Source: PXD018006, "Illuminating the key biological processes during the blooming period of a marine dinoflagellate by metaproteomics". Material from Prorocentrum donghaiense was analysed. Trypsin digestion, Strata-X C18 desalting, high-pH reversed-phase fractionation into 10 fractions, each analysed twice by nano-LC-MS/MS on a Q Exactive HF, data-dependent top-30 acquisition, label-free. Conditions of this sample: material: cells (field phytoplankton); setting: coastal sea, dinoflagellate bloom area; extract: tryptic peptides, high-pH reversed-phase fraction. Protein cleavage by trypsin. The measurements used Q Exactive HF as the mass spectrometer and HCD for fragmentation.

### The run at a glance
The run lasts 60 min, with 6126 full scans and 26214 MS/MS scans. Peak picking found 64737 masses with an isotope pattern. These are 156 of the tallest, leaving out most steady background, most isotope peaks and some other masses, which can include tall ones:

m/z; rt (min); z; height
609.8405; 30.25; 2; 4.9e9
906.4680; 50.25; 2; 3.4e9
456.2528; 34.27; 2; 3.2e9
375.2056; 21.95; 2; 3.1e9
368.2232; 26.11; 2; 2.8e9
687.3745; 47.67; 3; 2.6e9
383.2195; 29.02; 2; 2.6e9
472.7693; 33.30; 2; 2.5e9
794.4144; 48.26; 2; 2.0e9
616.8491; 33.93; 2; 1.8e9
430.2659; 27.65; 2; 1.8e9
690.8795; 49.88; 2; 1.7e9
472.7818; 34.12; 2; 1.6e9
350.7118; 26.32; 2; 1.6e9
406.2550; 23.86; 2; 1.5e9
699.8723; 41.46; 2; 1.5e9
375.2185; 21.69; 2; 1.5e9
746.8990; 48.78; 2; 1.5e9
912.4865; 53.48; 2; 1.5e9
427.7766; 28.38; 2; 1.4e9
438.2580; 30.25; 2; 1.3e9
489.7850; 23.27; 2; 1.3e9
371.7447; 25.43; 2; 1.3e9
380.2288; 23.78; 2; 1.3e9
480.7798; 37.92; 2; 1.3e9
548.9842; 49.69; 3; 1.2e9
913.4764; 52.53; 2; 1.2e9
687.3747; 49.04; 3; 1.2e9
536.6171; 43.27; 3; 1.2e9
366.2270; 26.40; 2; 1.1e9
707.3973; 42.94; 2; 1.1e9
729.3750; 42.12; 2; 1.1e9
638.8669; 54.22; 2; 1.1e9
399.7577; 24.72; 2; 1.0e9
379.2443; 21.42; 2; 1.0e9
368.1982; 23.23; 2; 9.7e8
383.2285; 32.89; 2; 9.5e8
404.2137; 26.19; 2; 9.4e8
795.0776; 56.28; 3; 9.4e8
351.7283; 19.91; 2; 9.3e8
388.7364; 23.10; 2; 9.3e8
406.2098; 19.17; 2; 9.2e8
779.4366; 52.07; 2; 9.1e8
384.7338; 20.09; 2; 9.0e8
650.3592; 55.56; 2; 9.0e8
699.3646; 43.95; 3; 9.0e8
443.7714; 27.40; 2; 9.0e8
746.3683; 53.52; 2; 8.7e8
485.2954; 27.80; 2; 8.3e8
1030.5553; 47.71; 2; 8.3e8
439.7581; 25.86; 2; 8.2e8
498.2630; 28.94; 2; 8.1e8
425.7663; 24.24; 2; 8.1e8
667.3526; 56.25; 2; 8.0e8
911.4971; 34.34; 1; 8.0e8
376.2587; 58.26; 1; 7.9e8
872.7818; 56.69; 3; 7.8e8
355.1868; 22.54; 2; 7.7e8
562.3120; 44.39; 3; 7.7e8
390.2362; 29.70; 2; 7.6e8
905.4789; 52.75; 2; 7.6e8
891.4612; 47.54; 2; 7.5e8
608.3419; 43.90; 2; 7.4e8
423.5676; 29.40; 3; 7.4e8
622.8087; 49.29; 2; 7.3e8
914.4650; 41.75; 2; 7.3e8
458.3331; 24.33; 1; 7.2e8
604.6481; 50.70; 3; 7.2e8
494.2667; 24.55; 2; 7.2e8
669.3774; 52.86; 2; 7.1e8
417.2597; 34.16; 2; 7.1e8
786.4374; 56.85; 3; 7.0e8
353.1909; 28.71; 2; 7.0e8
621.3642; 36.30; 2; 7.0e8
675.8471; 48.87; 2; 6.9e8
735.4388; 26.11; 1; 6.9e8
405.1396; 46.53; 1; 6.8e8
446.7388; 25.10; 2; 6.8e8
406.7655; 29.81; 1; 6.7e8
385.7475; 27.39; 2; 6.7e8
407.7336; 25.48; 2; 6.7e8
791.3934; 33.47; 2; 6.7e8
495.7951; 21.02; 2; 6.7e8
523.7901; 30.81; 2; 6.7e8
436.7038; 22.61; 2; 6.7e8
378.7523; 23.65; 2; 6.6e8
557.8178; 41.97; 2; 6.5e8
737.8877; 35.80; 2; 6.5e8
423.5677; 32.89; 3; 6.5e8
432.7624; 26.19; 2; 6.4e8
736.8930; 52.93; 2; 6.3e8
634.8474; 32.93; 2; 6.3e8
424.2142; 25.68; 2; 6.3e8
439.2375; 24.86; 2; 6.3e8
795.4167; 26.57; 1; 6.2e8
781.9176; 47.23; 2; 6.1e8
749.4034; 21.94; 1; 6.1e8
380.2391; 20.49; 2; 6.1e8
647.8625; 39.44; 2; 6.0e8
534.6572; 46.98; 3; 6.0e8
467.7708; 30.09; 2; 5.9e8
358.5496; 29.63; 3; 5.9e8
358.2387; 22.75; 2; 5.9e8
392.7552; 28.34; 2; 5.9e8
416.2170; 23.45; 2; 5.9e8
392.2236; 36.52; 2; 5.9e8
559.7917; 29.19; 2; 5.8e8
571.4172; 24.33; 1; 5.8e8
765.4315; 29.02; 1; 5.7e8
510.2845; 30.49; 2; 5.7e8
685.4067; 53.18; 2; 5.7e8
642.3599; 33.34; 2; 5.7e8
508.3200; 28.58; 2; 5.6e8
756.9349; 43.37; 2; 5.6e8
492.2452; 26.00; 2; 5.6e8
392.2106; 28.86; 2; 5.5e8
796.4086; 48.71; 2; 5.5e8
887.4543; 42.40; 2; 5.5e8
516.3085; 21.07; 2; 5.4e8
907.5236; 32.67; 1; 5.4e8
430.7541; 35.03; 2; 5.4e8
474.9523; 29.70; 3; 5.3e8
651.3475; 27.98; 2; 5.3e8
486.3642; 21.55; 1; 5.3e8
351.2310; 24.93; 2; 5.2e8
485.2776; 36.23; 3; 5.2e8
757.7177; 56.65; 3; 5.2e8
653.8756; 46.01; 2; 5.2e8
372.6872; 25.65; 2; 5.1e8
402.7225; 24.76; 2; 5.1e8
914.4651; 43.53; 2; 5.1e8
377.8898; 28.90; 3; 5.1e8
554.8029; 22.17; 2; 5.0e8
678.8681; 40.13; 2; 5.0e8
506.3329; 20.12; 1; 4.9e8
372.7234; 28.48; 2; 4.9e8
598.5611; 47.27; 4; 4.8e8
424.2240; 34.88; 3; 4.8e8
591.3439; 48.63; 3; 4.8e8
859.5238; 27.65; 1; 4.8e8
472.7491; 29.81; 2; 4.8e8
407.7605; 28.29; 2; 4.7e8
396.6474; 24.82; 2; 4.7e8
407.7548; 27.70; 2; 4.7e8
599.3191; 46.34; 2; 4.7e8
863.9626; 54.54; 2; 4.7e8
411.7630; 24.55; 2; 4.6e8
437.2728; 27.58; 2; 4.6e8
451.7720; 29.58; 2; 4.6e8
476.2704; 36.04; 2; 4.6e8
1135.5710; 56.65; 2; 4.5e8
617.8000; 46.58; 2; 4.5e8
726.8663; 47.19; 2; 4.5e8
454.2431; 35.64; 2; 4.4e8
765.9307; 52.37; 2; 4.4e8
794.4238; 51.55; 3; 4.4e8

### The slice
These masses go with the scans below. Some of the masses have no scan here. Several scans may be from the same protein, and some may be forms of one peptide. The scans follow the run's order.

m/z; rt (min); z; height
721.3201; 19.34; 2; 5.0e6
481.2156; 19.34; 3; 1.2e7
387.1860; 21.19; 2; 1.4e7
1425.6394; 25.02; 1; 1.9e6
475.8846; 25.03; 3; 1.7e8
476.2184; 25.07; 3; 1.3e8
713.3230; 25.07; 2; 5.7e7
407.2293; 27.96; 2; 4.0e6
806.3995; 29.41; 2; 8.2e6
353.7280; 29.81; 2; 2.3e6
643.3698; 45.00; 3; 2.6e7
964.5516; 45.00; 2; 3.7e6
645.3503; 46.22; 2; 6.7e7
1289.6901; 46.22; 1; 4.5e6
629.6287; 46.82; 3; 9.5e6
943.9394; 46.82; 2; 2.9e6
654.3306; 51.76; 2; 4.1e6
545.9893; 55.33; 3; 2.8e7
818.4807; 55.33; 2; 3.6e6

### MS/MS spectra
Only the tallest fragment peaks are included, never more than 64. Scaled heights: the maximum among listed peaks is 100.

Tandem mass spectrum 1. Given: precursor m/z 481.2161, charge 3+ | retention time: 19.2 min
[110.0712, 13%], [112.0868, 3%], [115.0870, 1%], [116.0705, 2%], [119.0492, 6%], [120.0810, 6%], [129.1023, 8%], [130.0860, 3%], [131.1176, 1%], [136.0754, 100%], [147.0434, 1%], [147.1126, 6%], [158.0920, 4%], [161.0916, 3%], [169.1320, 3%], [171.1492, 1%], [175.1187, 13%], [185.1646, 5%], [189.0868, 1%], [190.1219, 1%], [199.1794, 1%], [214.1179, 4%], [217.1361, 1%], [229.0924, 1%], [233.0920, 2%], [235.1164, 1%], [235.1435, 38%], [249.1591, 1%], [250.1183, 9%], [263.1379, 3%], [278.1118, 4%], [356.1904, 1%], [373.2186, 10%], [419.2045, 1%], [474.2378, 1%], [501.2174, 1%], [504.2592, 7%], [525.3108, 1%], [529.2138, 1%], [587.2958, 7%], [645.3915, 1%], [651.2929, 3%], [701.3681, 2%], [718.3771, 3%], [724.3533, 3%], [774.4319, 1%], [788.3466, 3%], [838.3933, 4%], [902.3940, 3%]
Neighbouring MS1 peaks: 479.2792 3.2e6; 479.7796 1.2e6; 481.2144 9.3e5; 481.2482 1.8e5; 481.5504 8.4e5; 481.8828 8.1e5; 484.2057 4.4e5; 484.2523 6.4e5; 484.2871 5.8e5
Identified fragments: y1 +R at 175.1187 | y3 +PT at 373.2186 | y4 +M at 504.2592 | y5 +M[+15.9949] at 651.2929 | y6 +H at 788.3466 | y7 +N at 902.3940 | b2 +YV at 263.1379 | y1-NH3 at 158.0920 | y3-NH3 at 356.1904 | y5-CH4SO at 587.2958 | y6-CH4SO at 724.3533 | y7-CH4SO at 838.3933 | a2 at 235.1435 | int(VN) at 214.1179 | int(NY-CO) at 250.1183 | int(NY) at 278.1118 | int(NYNH) at 529.2138 | imm(H) at 110.0712 | imm(R-NH3) at 112.0868 | imm(Y) at 136.0754
Best candidate: YVNYNHM[+15.9949]MPTR [95%]

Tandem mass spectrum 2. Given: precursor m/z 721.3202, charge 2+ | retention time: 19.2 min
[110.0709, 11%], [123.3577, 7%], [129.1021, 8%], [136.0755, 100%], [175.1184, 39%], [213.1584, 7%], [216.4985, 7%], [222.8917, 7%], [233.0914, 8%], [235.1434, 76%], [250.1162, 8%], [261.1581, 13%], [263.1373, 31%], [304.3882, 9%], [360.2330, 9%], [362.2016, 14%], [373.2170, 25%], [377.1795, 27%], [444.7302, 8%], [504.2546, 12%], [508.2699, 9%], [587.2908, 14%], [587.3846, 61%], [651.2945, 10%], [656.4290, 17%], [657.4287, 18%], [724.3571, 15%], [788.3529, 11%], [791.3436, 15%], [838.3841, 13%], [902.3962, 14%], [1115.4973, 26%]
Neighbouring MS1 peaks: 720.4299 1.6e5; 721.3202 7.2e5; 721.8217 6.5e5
Same neutral mass as scan 1, in a different charge state and at about the same time. The peaks in common include scan 1's b2, y1, y3, y4, y5, y6 and y7.
Identified fragments: y1 +R at 175.1184 | y3 +PT at 373.2170 | y4 +M at 504.2546 | y5 +M[+15.9949] at 651.2945 | y6 +H at 788.3529 | y7 +N at 902.3962 | b2 +YV at 263.1373 | b3 +N at 377.1795 | b6 +YNH at 791.3436 | y5-CH4SO at 587.2908 | y6-CH4SO at 724.3571 | y9-CH4SO at 1115.4973 | a2 at 235.1434 | imm(H) at 110.0709 | imm(Y) at 136.0755
Best candidate: YVNYNHM[+15.9949]MPTR [90%]; alternatively YVNYNHMM[+15.9949]PTR [10%]
These differ only in where the modification sits.

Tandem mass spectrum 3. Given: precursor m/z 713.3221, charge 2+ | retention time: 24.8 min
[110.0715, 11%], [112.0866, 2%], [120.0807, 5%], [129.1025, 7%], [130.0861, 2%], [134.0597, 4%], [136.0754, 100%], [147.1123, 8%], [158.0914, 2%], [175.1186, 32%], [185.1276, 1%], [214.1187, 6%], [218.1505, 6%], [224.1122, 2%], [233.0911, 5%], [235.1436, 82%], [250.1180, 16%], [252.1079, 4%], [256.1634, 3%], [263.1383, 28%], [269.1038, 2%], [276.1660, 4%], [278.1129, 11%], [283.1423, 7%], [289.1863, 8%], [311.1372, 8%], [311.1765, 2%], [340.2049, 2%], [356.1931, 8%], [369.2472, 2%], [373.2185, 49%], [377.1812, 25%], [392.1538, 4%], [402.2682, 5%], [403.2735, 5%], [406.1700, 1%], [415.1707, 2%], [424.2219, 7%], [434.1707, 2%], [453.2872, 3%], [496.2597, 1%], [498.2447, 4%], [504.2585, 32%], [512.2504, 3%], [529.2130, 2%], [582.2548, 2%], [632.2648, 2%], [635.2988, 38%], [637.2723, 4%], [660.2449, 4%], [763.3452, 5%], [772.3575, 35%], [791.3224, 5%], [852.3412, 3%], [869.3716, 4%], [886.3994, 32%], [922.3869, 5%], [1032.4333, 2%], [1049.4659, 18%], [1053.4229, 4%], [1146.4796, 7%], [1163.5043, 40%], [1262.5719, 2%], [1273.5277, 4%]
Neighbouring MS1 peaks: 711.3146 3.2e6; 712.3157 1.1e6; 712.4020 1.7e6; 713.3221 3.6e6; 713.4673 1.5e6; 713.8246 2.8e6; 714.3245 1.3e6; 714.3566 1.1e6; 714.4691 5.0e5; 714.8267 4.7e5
Against scan 2, this peptide measures about 16.00 Da lighter. Recurring here: that scan's b2, b3, y1, y3 and y4. Shifted by that mass: that scan's y5 to 635.2988, y6 to 772.3575, y7 to 886.3994.
Identified fragments: y1 +R at 175.1186 | y2 +T at 276.1660 | y3 +P at 373.2185 | y4 +M at 504.2585 | y5 +M at 635.2988 | y6 +H at 772.3575 | y7 +N at 886.3994 | y8 +Y at 1049.4659 | y9 +N at 1163.5043 | y9++ at 582.2548 | y10 +V at 1262.5719 | b2 +YV at 263.1383 | b3 +N at 377.1812 | b7 at 922.3869 | b8 +M at 1053.4229 | y1-NH3 at 158.0914 | y3-NH3 at 356.1931 | y7-NH3 at 869.3716 | y8-NH3 at 1032.4333 | y9-NH3 at 1146.4796 | a2 at 235.1436 | int(VN) at 214.1187 | int(NH-CO) at 224.1122 | int(NY-CO) at 250.1180 | int(NH) at 252.1079 | int(HM) at 269.1038 | int(NY) at 278.1129 | int(NYN) at 392.1538 | int(YNH) at 415.1707 | int(NYNH) at 529.2130 | imm(H) at 110.0715 | imm(R-NH3) at 112.0866 | imm(Y) at 136.0754
Best candidate: YVNYNHMMPTR [99%]

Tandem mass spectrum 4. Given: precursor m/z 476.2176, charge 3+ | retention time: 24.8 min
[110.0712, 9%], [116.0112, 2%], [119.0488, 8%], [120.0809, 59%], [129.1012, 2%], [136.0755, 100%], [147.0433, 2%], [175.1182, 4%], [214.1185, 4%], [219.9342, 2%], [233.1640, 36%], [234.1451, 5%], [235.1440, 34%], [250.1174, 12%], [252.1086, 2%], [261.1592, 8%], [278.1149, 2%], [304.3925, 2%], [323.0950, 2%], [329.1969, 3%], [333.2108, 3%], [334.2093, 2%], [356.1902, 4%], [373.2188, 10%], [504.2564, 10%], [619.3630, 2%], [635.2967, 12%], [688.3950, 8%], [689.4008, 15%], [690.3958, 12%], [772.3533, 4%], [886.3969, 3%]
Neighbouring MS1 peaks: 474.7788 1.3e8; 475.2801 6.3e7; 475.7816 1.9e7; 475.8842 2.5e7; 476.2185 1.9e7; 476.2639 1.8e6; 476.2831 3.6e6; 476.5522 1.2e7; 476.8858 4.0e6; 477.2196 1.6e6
Identified fragments: y1 +R at 175.1182 | y3 +PT at 373.2188 | y4 +M at 504.2564 | y5 +M at 635.2967 | y6 +H at 772.3533 | y7 +N at 886.3969 | y3-NH3 at 356.1902 | a2 at 235.1440 | int(VN) at 214.1185 | int(NH) at 252.1086 | imm(H) at 110.0712 | imm(Y) at 136.0755
Best candidate: YVNYNHMMPTR picked at isotope +1 [95%]

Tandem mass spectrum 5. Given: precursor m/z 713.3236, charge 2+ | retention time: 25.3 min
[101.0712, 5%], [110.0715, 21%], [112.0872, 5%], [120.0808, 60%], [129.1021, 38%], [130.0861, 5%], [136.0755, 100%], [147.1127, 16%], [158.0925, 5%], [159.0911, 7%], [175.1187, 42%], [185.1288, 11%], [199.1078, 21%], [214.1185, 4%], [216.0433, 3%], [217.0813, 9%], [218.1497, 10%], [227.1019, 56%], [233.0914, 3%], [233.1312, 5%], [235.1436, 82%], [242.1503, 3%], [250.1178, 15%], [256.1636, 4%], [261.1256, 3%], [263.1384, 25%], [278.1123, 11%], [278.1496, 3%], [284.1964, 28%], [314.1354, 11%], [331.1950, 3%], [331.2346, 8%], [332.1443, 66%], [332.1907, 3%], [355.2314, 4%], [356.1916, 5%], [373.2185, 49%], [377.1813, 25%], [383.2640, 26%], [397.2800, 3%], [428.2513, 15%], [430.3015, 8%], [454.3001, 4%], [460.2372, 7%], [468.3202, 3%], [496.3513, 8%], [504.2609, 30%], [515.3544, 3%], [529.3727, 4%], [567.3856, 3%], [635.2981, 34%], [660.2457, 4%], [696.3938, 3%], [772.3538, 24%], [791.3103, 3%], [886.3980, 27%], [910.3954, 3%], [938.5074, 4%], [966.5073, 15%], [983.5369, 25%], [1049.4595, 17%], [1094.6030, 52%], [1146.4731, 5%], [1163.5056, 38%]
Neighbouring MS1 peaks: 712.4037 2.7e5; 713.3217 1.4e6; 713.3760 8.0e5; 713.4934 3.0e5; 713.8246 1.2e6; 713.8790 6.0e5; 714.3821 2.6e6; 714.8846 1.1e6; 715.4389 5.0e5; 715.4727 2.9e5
Same precursor as scan 3. Shared peaks include that scan's y1, y3, y4, y5, y6, y7, y8 and y9.
Identified fragments: y1 +R at 175.1187 | y3 +PT at 373.2185 | y4 +M at 504.2609 | y5 +M at 635.2981 | y6 +H at 772.3538 | y7 +N at 886.3980 | y8 +Y at 1049.4595 | y9 +N at 1163.5056 | b2 +YV at 263.1384 | b3 +N at 377.1813 | y1-NH3 at 158.0925 | y3-NH3 at 356.1916 | y9-NH3 at 1146.4731 | a2 at 235.1436 | int(PT) at 199.1078 | int(VN) at 214.1185 | int(NY-CO) at 250.1178 | int(NY) at 278.1123 | imm(H) at 110.0715 | imm(R-NH3) at 112.0872 | imm(Y) at 136.0755
Best candidate: YVNYNHMMPTR [99%]

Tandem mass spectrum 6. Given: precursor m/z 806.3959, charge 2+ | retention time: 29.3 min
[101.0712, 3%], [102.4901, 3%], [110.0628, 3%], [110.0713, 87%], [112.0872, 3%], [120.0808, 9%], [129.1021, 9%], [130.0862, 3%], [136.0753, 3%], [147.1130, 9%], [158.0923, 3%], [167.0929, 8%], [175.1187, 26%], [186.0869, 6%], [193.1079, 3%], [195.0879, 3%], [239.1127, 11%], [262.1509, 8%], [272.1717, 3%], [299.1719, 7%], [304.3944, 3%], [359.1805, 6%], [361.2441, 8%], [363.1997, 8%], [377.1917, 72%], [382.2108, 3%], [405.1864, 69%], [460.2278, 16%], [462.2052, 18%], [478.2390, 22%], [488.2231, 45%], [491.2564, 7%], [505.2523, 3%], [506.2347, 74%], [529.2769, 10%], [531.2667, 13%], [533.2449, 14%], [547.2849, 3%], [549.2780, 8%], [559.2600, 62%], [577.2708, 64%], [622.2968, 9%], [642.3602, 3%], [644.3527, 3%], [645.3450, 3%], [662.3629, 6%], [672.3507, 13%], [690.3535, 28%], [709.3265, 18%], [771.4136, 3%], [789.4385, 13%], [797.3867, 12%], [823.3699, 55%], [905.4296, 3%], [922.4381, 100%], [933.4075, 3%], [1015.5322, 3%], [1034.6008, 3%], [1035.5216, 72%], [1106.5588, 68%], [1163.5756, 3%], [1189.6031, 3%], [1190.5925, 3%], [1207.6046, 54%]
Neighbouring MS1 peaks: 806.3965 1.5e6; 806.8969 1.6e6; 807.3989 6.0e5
Identified fragments: y1 +R at 175.1187 | y2 +S at 262.1509 | y3 +T at 363.1997 | y4 +Q at 491.2564 | y5 +M at 622.2968 | y6 +S at 709.3265 | y7 +N at 823.3699 | y8 +V at 922.4381 | y9 +I at 1035.5216 | y10 +A at 1106.5588 | y11 +T at 1207.6046 | b4 at 405.1864 | b5 +T at 506.2347 | b6 +A at 577.2708 | b7 +I at 690.3535 | y1-NH3 at 158.0923 | y11-H2O at 1189.6031 | b5-H2O at 488.2231 | b6-H2O at 559.2600 | b7-H2O at 672.3507 | b8-H2O at 771.4136 | a4 at 377.1917 | a5 at 478.2390 | a6 at 549.2780 | a7 at 662.3629 | p-H2O++ at 797.3867 | int(GH-CO) at 167.0929 | int(GH) at 195.0879 | int(HT) at 239.1127 | imm(Q) at 101.0712 | imm(H) at 110.0713 | imm(R-NH3) at 112.0872
Best candidate: LN[-17.0265]GHTAIVNSMQTSR [70%]; alternatively anything else [30%]

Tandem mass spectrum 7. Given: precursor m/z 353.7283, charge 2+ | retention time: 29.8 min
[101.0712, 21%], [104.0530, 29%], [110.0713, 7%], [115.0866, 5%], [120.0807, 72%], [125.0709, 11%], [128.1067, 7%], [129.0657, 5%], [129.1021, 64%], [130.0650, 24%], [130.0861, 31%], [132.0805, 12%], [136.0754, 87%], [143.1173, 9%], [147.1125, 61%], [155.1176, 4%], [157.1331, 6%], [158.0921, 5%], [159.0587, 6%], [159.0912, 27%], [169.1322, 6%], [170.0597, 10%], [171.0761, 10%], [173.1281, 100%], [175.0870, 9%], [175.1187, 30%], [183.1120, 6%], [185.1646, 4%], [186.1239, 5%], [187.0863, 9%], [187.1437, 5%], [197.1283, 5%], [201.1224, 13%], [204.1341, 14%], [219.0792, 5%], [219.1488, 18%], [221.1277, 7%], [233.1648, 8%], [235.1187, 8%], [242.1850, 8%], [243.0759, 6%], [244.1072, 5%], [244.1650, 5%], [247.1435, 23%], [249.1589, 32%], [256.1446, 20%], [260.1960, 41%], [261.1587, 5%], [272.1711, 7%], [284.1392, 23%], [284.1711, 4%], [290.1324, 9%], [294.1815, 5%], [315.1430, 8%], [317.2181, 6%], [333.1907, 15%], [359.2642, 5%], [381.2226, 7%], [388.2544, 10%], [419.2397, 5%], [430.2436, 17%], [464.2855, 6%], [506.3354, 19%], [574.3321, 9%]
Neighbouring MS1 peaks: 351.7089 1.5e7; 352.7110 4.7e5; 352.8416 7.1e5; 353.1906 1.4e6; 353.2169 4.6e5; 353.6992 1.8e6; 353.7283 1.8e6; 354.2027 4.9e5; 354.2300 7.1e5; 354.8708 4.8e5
Identified fragments: no assignments
Best candidate: no peptide assigned

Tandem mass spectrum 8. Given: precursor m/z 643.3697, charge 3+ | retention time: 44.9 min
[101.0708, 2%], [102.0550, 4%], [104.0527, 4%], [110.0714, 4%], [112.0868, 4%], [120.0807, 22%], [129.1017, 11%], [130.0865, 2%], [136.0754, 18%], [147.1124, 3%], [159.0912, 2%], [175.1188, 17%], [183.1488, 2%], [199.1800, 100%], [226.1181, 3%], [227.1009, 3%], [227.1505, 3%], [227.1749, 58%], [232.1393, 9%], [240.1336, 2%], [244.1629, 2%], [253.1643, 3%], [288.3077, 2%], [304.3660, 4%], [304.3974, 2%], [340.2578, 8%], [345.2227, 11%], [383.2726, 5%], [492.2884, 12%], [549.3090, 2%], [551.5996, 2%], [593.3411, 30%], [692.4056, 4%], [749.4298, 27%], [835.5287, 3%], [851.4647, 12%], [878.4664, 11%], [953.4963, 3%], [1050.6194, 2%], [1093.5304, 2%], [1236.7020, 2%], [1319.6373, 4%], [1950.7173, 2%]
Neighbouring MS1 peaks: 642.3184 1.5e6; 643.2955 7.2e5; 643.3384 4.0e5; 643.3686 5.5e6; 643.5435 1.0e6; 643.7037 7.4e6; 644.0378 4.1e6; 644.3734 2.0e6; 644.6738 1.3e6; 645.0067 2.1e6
Identified fragments: y1 +R at 175.1188 | y2 +G at 232.1393 | y3 +L at 345.2227 | y4 +F at 492.2884 | y5 +T at 593.3411 | y6 +V at 692.4056 | y7 +G at 749.4298 | y8 +E at 878.4664 | y12 at 1319.6373 | y15++ +LLR at 851.4647 | b2 +LL at 227.1749 | b3 +L at 340.2578 | b7 at 835.5287 | b9 +SQ at 1050.6194 | b11 +EG at 1236.7020 | a2 at 199.1800 | int(PE) at 227.1009 | int(LLR) at 383.2726 | imm(Q) at 101.0708 | imm(E) at 102.0550 | imm(R-NH3) at 112.0868 | imm(F) at 120.0807
Best candidate: LLLLRPESQEGVTFLGR [99%]

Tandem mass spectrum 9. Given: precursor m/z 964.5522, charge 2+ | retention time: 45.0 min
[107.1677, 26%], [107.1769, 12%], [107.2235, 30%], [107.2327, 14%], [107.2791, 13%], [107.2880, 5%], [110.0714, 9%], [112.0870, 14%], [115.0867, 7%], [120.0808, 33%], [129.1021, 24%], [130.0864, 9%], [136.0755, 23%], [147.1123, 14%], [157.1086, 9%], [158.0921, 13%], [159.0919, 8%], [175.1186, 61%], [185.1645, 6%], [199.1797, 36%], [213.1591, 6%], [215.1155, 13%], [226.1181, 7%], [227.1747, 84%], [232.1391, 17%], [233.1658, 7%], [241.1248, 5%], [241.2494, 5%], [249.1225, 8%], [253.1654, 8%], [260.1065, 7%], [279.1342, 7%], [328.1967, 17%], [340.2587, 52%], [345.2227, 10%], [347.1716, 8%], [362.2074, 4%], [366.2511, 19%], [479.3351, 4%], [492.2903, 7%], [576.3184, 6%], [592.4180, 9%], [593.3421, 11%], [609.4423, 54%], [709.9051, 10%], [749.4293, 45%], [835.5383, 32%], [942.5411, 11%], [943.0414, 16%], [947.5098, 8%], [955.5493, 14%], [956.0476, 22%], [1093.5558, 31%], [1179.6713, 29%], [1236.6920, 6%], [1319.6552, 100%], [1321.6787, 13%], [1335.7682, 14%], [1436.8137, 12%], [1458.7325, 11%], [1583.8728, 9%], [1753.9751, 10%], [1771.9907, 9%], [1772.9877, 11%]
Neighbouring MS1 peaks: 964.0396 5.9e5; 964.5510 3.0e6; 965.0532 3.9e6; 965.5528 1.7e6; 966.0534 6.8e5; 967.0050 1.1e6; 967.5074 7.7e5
The same neutral mass as scan 8, in a different charge state and at about the same time. Shared peaks include scan 8's b11, y1, y2, y3, y4, y5, y7 and y12.
Identified fragments: y1 +R at 175.1186 | y2 +G at 232.1391 | y3 +L at 345.2227 | y4 +F at 492.2903 | y5 +T at 593.3421 | y7 +GV at 749.4293 | y10 +SQE at 1093.5558 | y12 +PE at 1319.6552 | b2 +LL at 227.1747 | b3 +L at 340.2587 | b5 +LR at 609.4423 | b7 +PE at 835.5383 | b10 +SQE at 1179.6713 | b11 +G at 1236.6920 | b12 +V at 1335.7682 | b13 +T at 1436.8137 | b14 +F at 1583.8728 | b16 +LG at 1753.9751 | y1-H2O at 157.1086 | y1-NH3 at 158.0921 | y2-NH3 at 215.1155 | y3-NH3 at 328.1967 | y5-NH3 at 576.3184 | y13-NH3 at 1458.7325 | b5-NH3 at 592.4180 | b13-H2O++ at 709.9051 | a2 at 199.1797 | p-H2O++ at 955.5493 | int(TF) at 249.1225 | int(TFL) at 362.2074 | imm(R-NH3) at 112.0870 | imm(F) at 120.0808 | p-H2O++ 13C at 956.0476
Best candidate: LLLLRPESQEGVTFLGR [99%]

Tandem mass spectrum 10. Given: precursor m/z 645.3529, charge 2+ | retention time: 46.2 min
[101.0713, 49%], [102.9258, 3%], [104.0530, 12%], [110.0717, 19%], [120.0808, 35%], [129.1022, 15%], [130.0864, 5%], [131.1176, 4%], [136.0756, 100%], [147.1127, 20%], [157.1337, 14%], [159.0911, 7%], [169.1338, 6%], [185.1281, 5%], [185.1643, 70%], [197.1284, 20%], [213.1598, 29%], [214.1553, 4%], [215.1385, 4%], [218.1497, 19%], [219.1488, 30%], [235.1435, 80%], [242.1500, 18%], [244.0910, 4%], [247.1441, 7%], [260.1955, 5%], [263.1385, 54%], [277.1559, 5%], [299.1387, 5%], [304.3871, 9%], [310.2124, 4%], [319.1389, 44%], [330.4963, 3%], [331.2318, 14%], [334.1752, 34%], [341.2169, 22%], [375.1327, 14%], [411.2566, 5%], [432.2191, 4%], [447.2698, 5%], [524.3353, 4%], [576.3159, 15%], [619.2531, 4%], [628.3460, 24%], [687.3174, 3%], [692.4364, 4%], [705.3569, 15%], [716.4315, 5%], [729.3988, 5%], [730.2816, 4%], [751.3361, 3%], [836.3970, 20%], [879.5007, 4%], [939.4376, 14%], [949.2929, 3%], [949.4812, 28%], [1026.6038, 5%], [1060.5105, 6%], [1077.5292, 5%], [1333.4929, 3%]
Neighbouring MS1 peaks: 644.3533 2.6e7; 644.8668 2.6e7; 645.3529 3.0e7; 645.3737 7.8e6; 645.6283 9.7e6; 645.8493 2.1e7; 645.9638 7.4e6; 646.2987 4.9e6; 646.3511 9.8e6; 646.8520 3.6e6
Identified fragments: y1 +K at 147.1127 | y2 +A at 218.1497 | y3 +L at 331.2318 | y5 +NM at 576.3159 | y6 +E at 705.3569 | y7 +M at 836.3970 | y8 +L at 949.4812 | y9 +Q at 1077.5292 | b2 +VL at 213.1598 | b3 +Q at 341.2169 | y1-H2O at 129.1022 | y1-NH3 at 130.0864 | y9-NH3 at 1060.5105 | a2 at 185.1643 | int(MEN) at 375.1327 | imm(Q) at 101.0713 | imm(M) at 104.0530
Best candidate: VLQLMENMLAK [99%]

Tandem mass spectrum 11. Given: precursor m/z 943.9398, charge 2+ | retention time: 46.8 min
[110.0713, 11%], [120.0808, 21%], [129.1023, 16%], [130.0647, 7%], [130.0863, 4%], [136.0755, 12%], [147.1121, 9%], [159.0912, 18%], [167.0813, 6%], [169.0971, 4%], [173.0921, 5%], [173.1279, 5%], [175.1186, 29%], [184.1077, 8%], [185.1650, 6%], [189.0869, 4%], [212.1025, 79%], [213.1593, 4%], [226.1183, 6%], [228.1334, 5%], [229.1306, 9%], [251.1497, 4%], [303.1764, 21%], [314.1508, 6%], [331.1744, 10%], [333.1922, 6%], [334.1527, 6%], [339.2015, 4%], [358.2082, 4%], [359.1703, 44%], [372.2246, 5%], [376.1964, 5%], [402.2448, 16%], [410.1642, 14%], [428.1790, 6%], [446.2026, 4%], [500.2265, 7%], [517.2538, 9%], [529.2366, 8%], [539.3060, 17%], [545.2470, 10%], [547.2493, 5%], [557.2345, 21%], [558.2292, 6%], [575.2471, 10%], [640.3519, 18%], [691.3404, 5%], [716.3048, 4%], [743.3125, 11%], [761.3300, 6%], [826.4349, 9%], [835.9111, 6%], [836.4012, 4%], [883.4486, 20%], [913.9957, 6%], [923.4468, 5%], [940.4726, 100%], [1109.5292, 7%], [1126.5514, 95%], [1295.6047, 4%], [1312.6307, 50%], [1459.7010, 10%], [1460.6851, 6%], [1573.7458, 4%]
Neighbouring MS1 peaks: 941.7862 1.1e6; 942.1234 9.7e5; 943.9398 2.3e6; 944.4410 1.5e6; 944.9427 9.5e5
Identified fragments: y1 +R at 175.1186 | y2 +Q at 303.1764 | y3 +V at 402.2448 | y4 +H at 539.3060 | y5 +T at 640.3519 | y6 +W at 826.4349 | y7 +G at 883.4486 | y8 +G at 940.4726 | y9 +W at 1126.5514 | y10 +W at 1312.6307 | y11 +F at 1459.7010 | y12 +N at 1573.7458 | y13++ +P at 835.9111 | b4 at 428.1790 | b5 +F at 575.2471 | b6 +W at 761.3300 | b12++ at 743.3125 | y8-NH3 at 923.4468 | y9-NH3 at 1109.5292 | y10-NH3 at 1295.6047 | b4-H2O at 410.1642 | b5-H2O at 557.2345 | b5-NH3 at 558.2292 | a2 at 189.0869 | a5 at 547.2493 | int(PN-CO) at 184.1077 | int(PN) at 212.1025 | int(VQ) at 228.1334 | int(FW) at 334.1527 | int(PNF) at 359.1703 | int(SPNF) at 446.2026 | int(PNFW) at 545.2470 | imm(H) at 110.0713 | imm(F) at 120.0808 | imm(W) at 159.0912
Best candidate: ESPNFWWGGWTHVQR [99%]

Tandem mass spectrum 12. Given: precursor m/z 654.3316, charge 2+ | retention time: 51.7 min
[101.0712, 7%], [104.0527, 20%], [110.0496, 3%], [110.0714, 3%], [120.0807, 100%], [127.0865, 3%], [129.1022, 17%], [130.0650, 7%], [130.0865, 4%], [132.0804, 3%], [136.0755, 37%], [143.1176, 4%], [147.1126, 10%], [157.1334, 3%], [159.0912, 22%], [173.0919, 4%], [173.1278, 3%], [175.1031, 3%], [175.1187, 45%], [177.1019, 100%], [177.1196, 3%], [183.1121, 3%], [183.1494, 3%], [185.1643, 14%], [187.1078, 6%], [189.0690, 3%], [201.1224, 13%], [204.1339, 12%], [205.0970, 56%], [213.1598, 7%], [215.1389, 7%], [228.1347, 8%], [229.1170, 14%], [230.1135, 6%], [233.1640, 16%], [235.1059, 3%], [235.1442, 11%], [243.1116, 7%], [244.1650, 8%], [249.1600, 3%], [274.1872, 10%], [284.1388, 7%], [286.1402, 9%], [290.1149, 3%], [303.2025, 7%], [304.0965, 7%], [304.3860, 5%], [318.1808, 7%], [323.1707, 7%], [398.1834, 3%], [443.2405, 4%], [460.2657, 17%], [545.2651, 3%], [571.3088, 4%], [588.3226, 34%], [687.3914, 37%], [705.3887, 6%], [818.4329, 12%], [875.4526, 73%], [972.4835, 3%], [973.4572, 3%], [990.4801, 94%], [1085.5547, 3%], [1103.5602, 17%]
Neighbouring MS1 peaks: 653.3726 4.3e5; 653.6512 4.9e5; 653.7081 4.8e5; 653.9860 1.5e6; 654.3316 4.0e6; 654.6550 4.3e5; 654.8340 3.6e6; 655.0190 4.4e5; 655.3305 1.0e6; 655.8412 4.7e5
Identified fragments: y1 +R at 175.1187 | y2 +V at 274.1872 | y3 +W at 460.2657 | y4 +Q at 588.3226 | y5 +V at 687.3914 | y6 +M at 818.4329 | y7 +G at 875.4526 | y8 +D at 990.4801 | y9 +I at 1103.5602 | b2 +GF at 205.0970 | b3 +I at 318.1808 | y3-NH3 at 443.2405 | y8-NH3 at 973.4572 | y9-H2O at 1085.5547 | a2 at 177.1019 | int(GM) at 189.0690 | int(ID-CO) at 201.1224 | int(VQ) at 228.1347 | int(ID) at 229.1170 | int(IDG) at 286.1402 | int(DGM) at 304.0965 | imm(Q) at 101.0712 | imm(M) at 104.0527 | imm(F) at 120.0807 | imm(W) at 159.0912
Best candidate: GFIDGMVQWVR [99%]

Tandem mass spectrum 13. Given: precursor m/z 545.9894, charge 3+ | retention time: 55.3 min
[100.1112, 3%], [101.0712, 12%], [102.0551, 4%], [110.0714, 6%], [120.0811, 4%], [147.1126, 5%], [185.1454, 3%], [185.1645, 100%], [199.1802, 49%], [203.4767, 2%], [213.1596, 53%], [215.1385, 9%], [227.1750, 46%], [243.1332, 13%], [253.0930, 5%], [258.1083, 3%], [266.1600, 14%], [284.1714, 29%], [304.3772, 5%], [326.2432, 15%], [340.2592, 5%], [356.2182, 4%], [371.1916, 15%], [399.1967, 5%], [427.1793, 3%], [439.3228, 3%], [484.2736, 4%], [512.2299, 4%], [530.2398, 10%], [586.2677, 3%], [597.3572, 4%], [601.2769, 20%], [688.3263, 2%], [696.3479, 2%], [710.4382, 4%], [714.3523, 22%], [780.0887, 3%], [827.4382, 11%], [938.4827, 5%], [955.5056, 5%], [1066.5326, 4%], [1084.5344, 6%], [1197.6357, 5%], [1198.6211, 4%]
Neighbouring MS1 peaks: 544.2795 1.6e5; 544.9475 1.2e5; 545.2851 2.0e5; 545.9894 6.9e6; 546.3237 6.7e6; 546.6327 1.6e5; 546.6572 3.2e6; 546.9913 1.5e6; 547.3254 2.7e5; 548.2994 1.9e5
Identified fragments: y1 +K at 147.1126 | y2 +H at 284.1714 | y3 +D at 399.1967 | y4 +M at 530.2398 | y5 +A at 601.2769 | y6 +L at 714.3523 | y7 +I at 827.4382 | y8 +Q at 955.5056 | y9 +E at 1084.5344 | y10 +L at 1197.6357 | b2 +IV at 213.1596 | b3 +L at 326.2432 | b4 +L at 439.3228 | y2-H2O at 266.1600 | y4-H2O at 512.2299 | y6-H2O at 696.3479 | y8-NH3 at 938.4827 | y9-H2O at 1066.5326 | a2 at 185.1645 | int(LL-CO) at 199.1802 | int(LE-CO) at 215.1385 | int(LL) at 227.1750 | int(LE) at 243.1332 | int(DH) at 253.0930 | int(EQ) at 258.1083 | int(LLL) at 340.2592 | int(LLE) at 356.2182 | int(LEQ) at 371.1916 | int(LLEQ) at 484.2736 | imm(Q) at 101.0712 | imm(E) at 102.0551 | imm(H) at 110.0714
Best candidate: IVLLLEQILAMDHK [99%]

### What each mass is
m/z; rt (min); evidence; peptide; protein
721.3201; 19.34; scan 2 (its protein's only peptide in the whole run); YVNYNHM[+15.9949]MPTR (site uncertain); 60S ribosomal protein L27 (A0ABN9TIU4) (rests on one peptide)
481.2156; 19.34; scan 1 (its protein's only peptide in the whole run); YVNYNHM[+15.9949]MPTR; 60S ribosomal protein L27 (A0ABN9TIU4) (rests on one peptide)
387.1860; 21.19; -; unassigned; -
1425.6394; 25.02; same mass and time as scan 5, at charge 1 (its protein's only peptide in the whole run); YVNYNHMMPTR; 60S ribosomal protein L27 (A0ABN9TIU4) (rests on one peptide)
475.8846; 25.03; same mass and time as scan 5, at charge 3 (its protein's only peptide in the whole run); YVNYNHMMPTR; 60S ribosomal protein L27 (A0ABN9TIU4) (rests on one peptide)
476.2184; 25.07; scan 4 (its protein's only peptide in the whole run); YVNYNHMMPTR picked at isotope +1; 60S ribosomal protein L27 (A0ABN9TIU4) (rests on one peptide)
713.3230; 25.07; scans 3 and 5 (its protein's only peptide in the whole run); YVNYNHMMPTR; 60S ribosomal protein L27 (A0ABN9TIU4) (rests on one peptide)
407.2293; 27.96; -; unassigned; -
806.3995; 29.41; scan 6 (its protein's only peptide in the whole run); LN[-17.0265]GHTAIVNSMQTSR (uncertain); Uncharacterized protein (A0ABN9RCQ3), if the peptide is right (rests on one peptide)
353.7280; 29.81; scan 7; unassigned; -
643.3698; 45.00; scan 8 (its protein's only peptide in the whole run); LLLLRPESQEGVTFLGR; 4-hydroxy-3-methylbut-2-en-1-yl diphosphate synthase (A0ABN9XET0) (rests on one peptide)
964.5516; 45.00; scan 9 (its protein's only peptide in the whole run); LLLLRPESQEGVTFLGR; 4-hydroxy-3-methylbut-2-en-1-yl diphosphate synthase (A0ABN9XET0) (rests on one peptide)
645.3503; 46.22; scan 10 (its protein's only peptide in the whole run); VLQLMENMLAK; Uncharacterized protein (A0ABN9PL17) (rests on one peptide)
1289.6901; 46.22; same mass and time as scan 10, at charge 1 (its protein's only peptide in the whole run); VLQLMENMLAK; Uncharacterized protein (A0ABN9PL17) (rests on one peptide)
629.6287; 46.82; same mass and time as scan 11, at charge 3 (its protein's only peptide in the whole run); ESPNFWWGGWTHVQR; Aspergillus nuclease S(1) (A0ABN9X2W1) (rests on one peptide)
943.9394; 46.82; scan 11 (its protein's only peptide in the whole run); ESPNFWWGGWTHVQR; Aspergillus nuclease S(1) (A0ABN9X2W1) (rests on one peptide)
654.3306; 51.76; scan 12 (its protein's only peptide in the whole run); GFIDGMVQWVR; Apple domain-containing protein (A0ABN9WQ25) (rests on one peptide)
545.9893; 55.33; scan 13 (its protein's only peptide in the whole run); IVLLLEQILAMDHK; THO complex subunit 1 (A0ABN9SCA1) (rests on one peptide)
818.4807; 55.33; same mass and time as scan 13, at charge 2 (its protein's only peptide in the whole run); IVLLLEQILAMDHK; THO complex subunit 1 (A0ABN9SCA1) (rests on one peptide)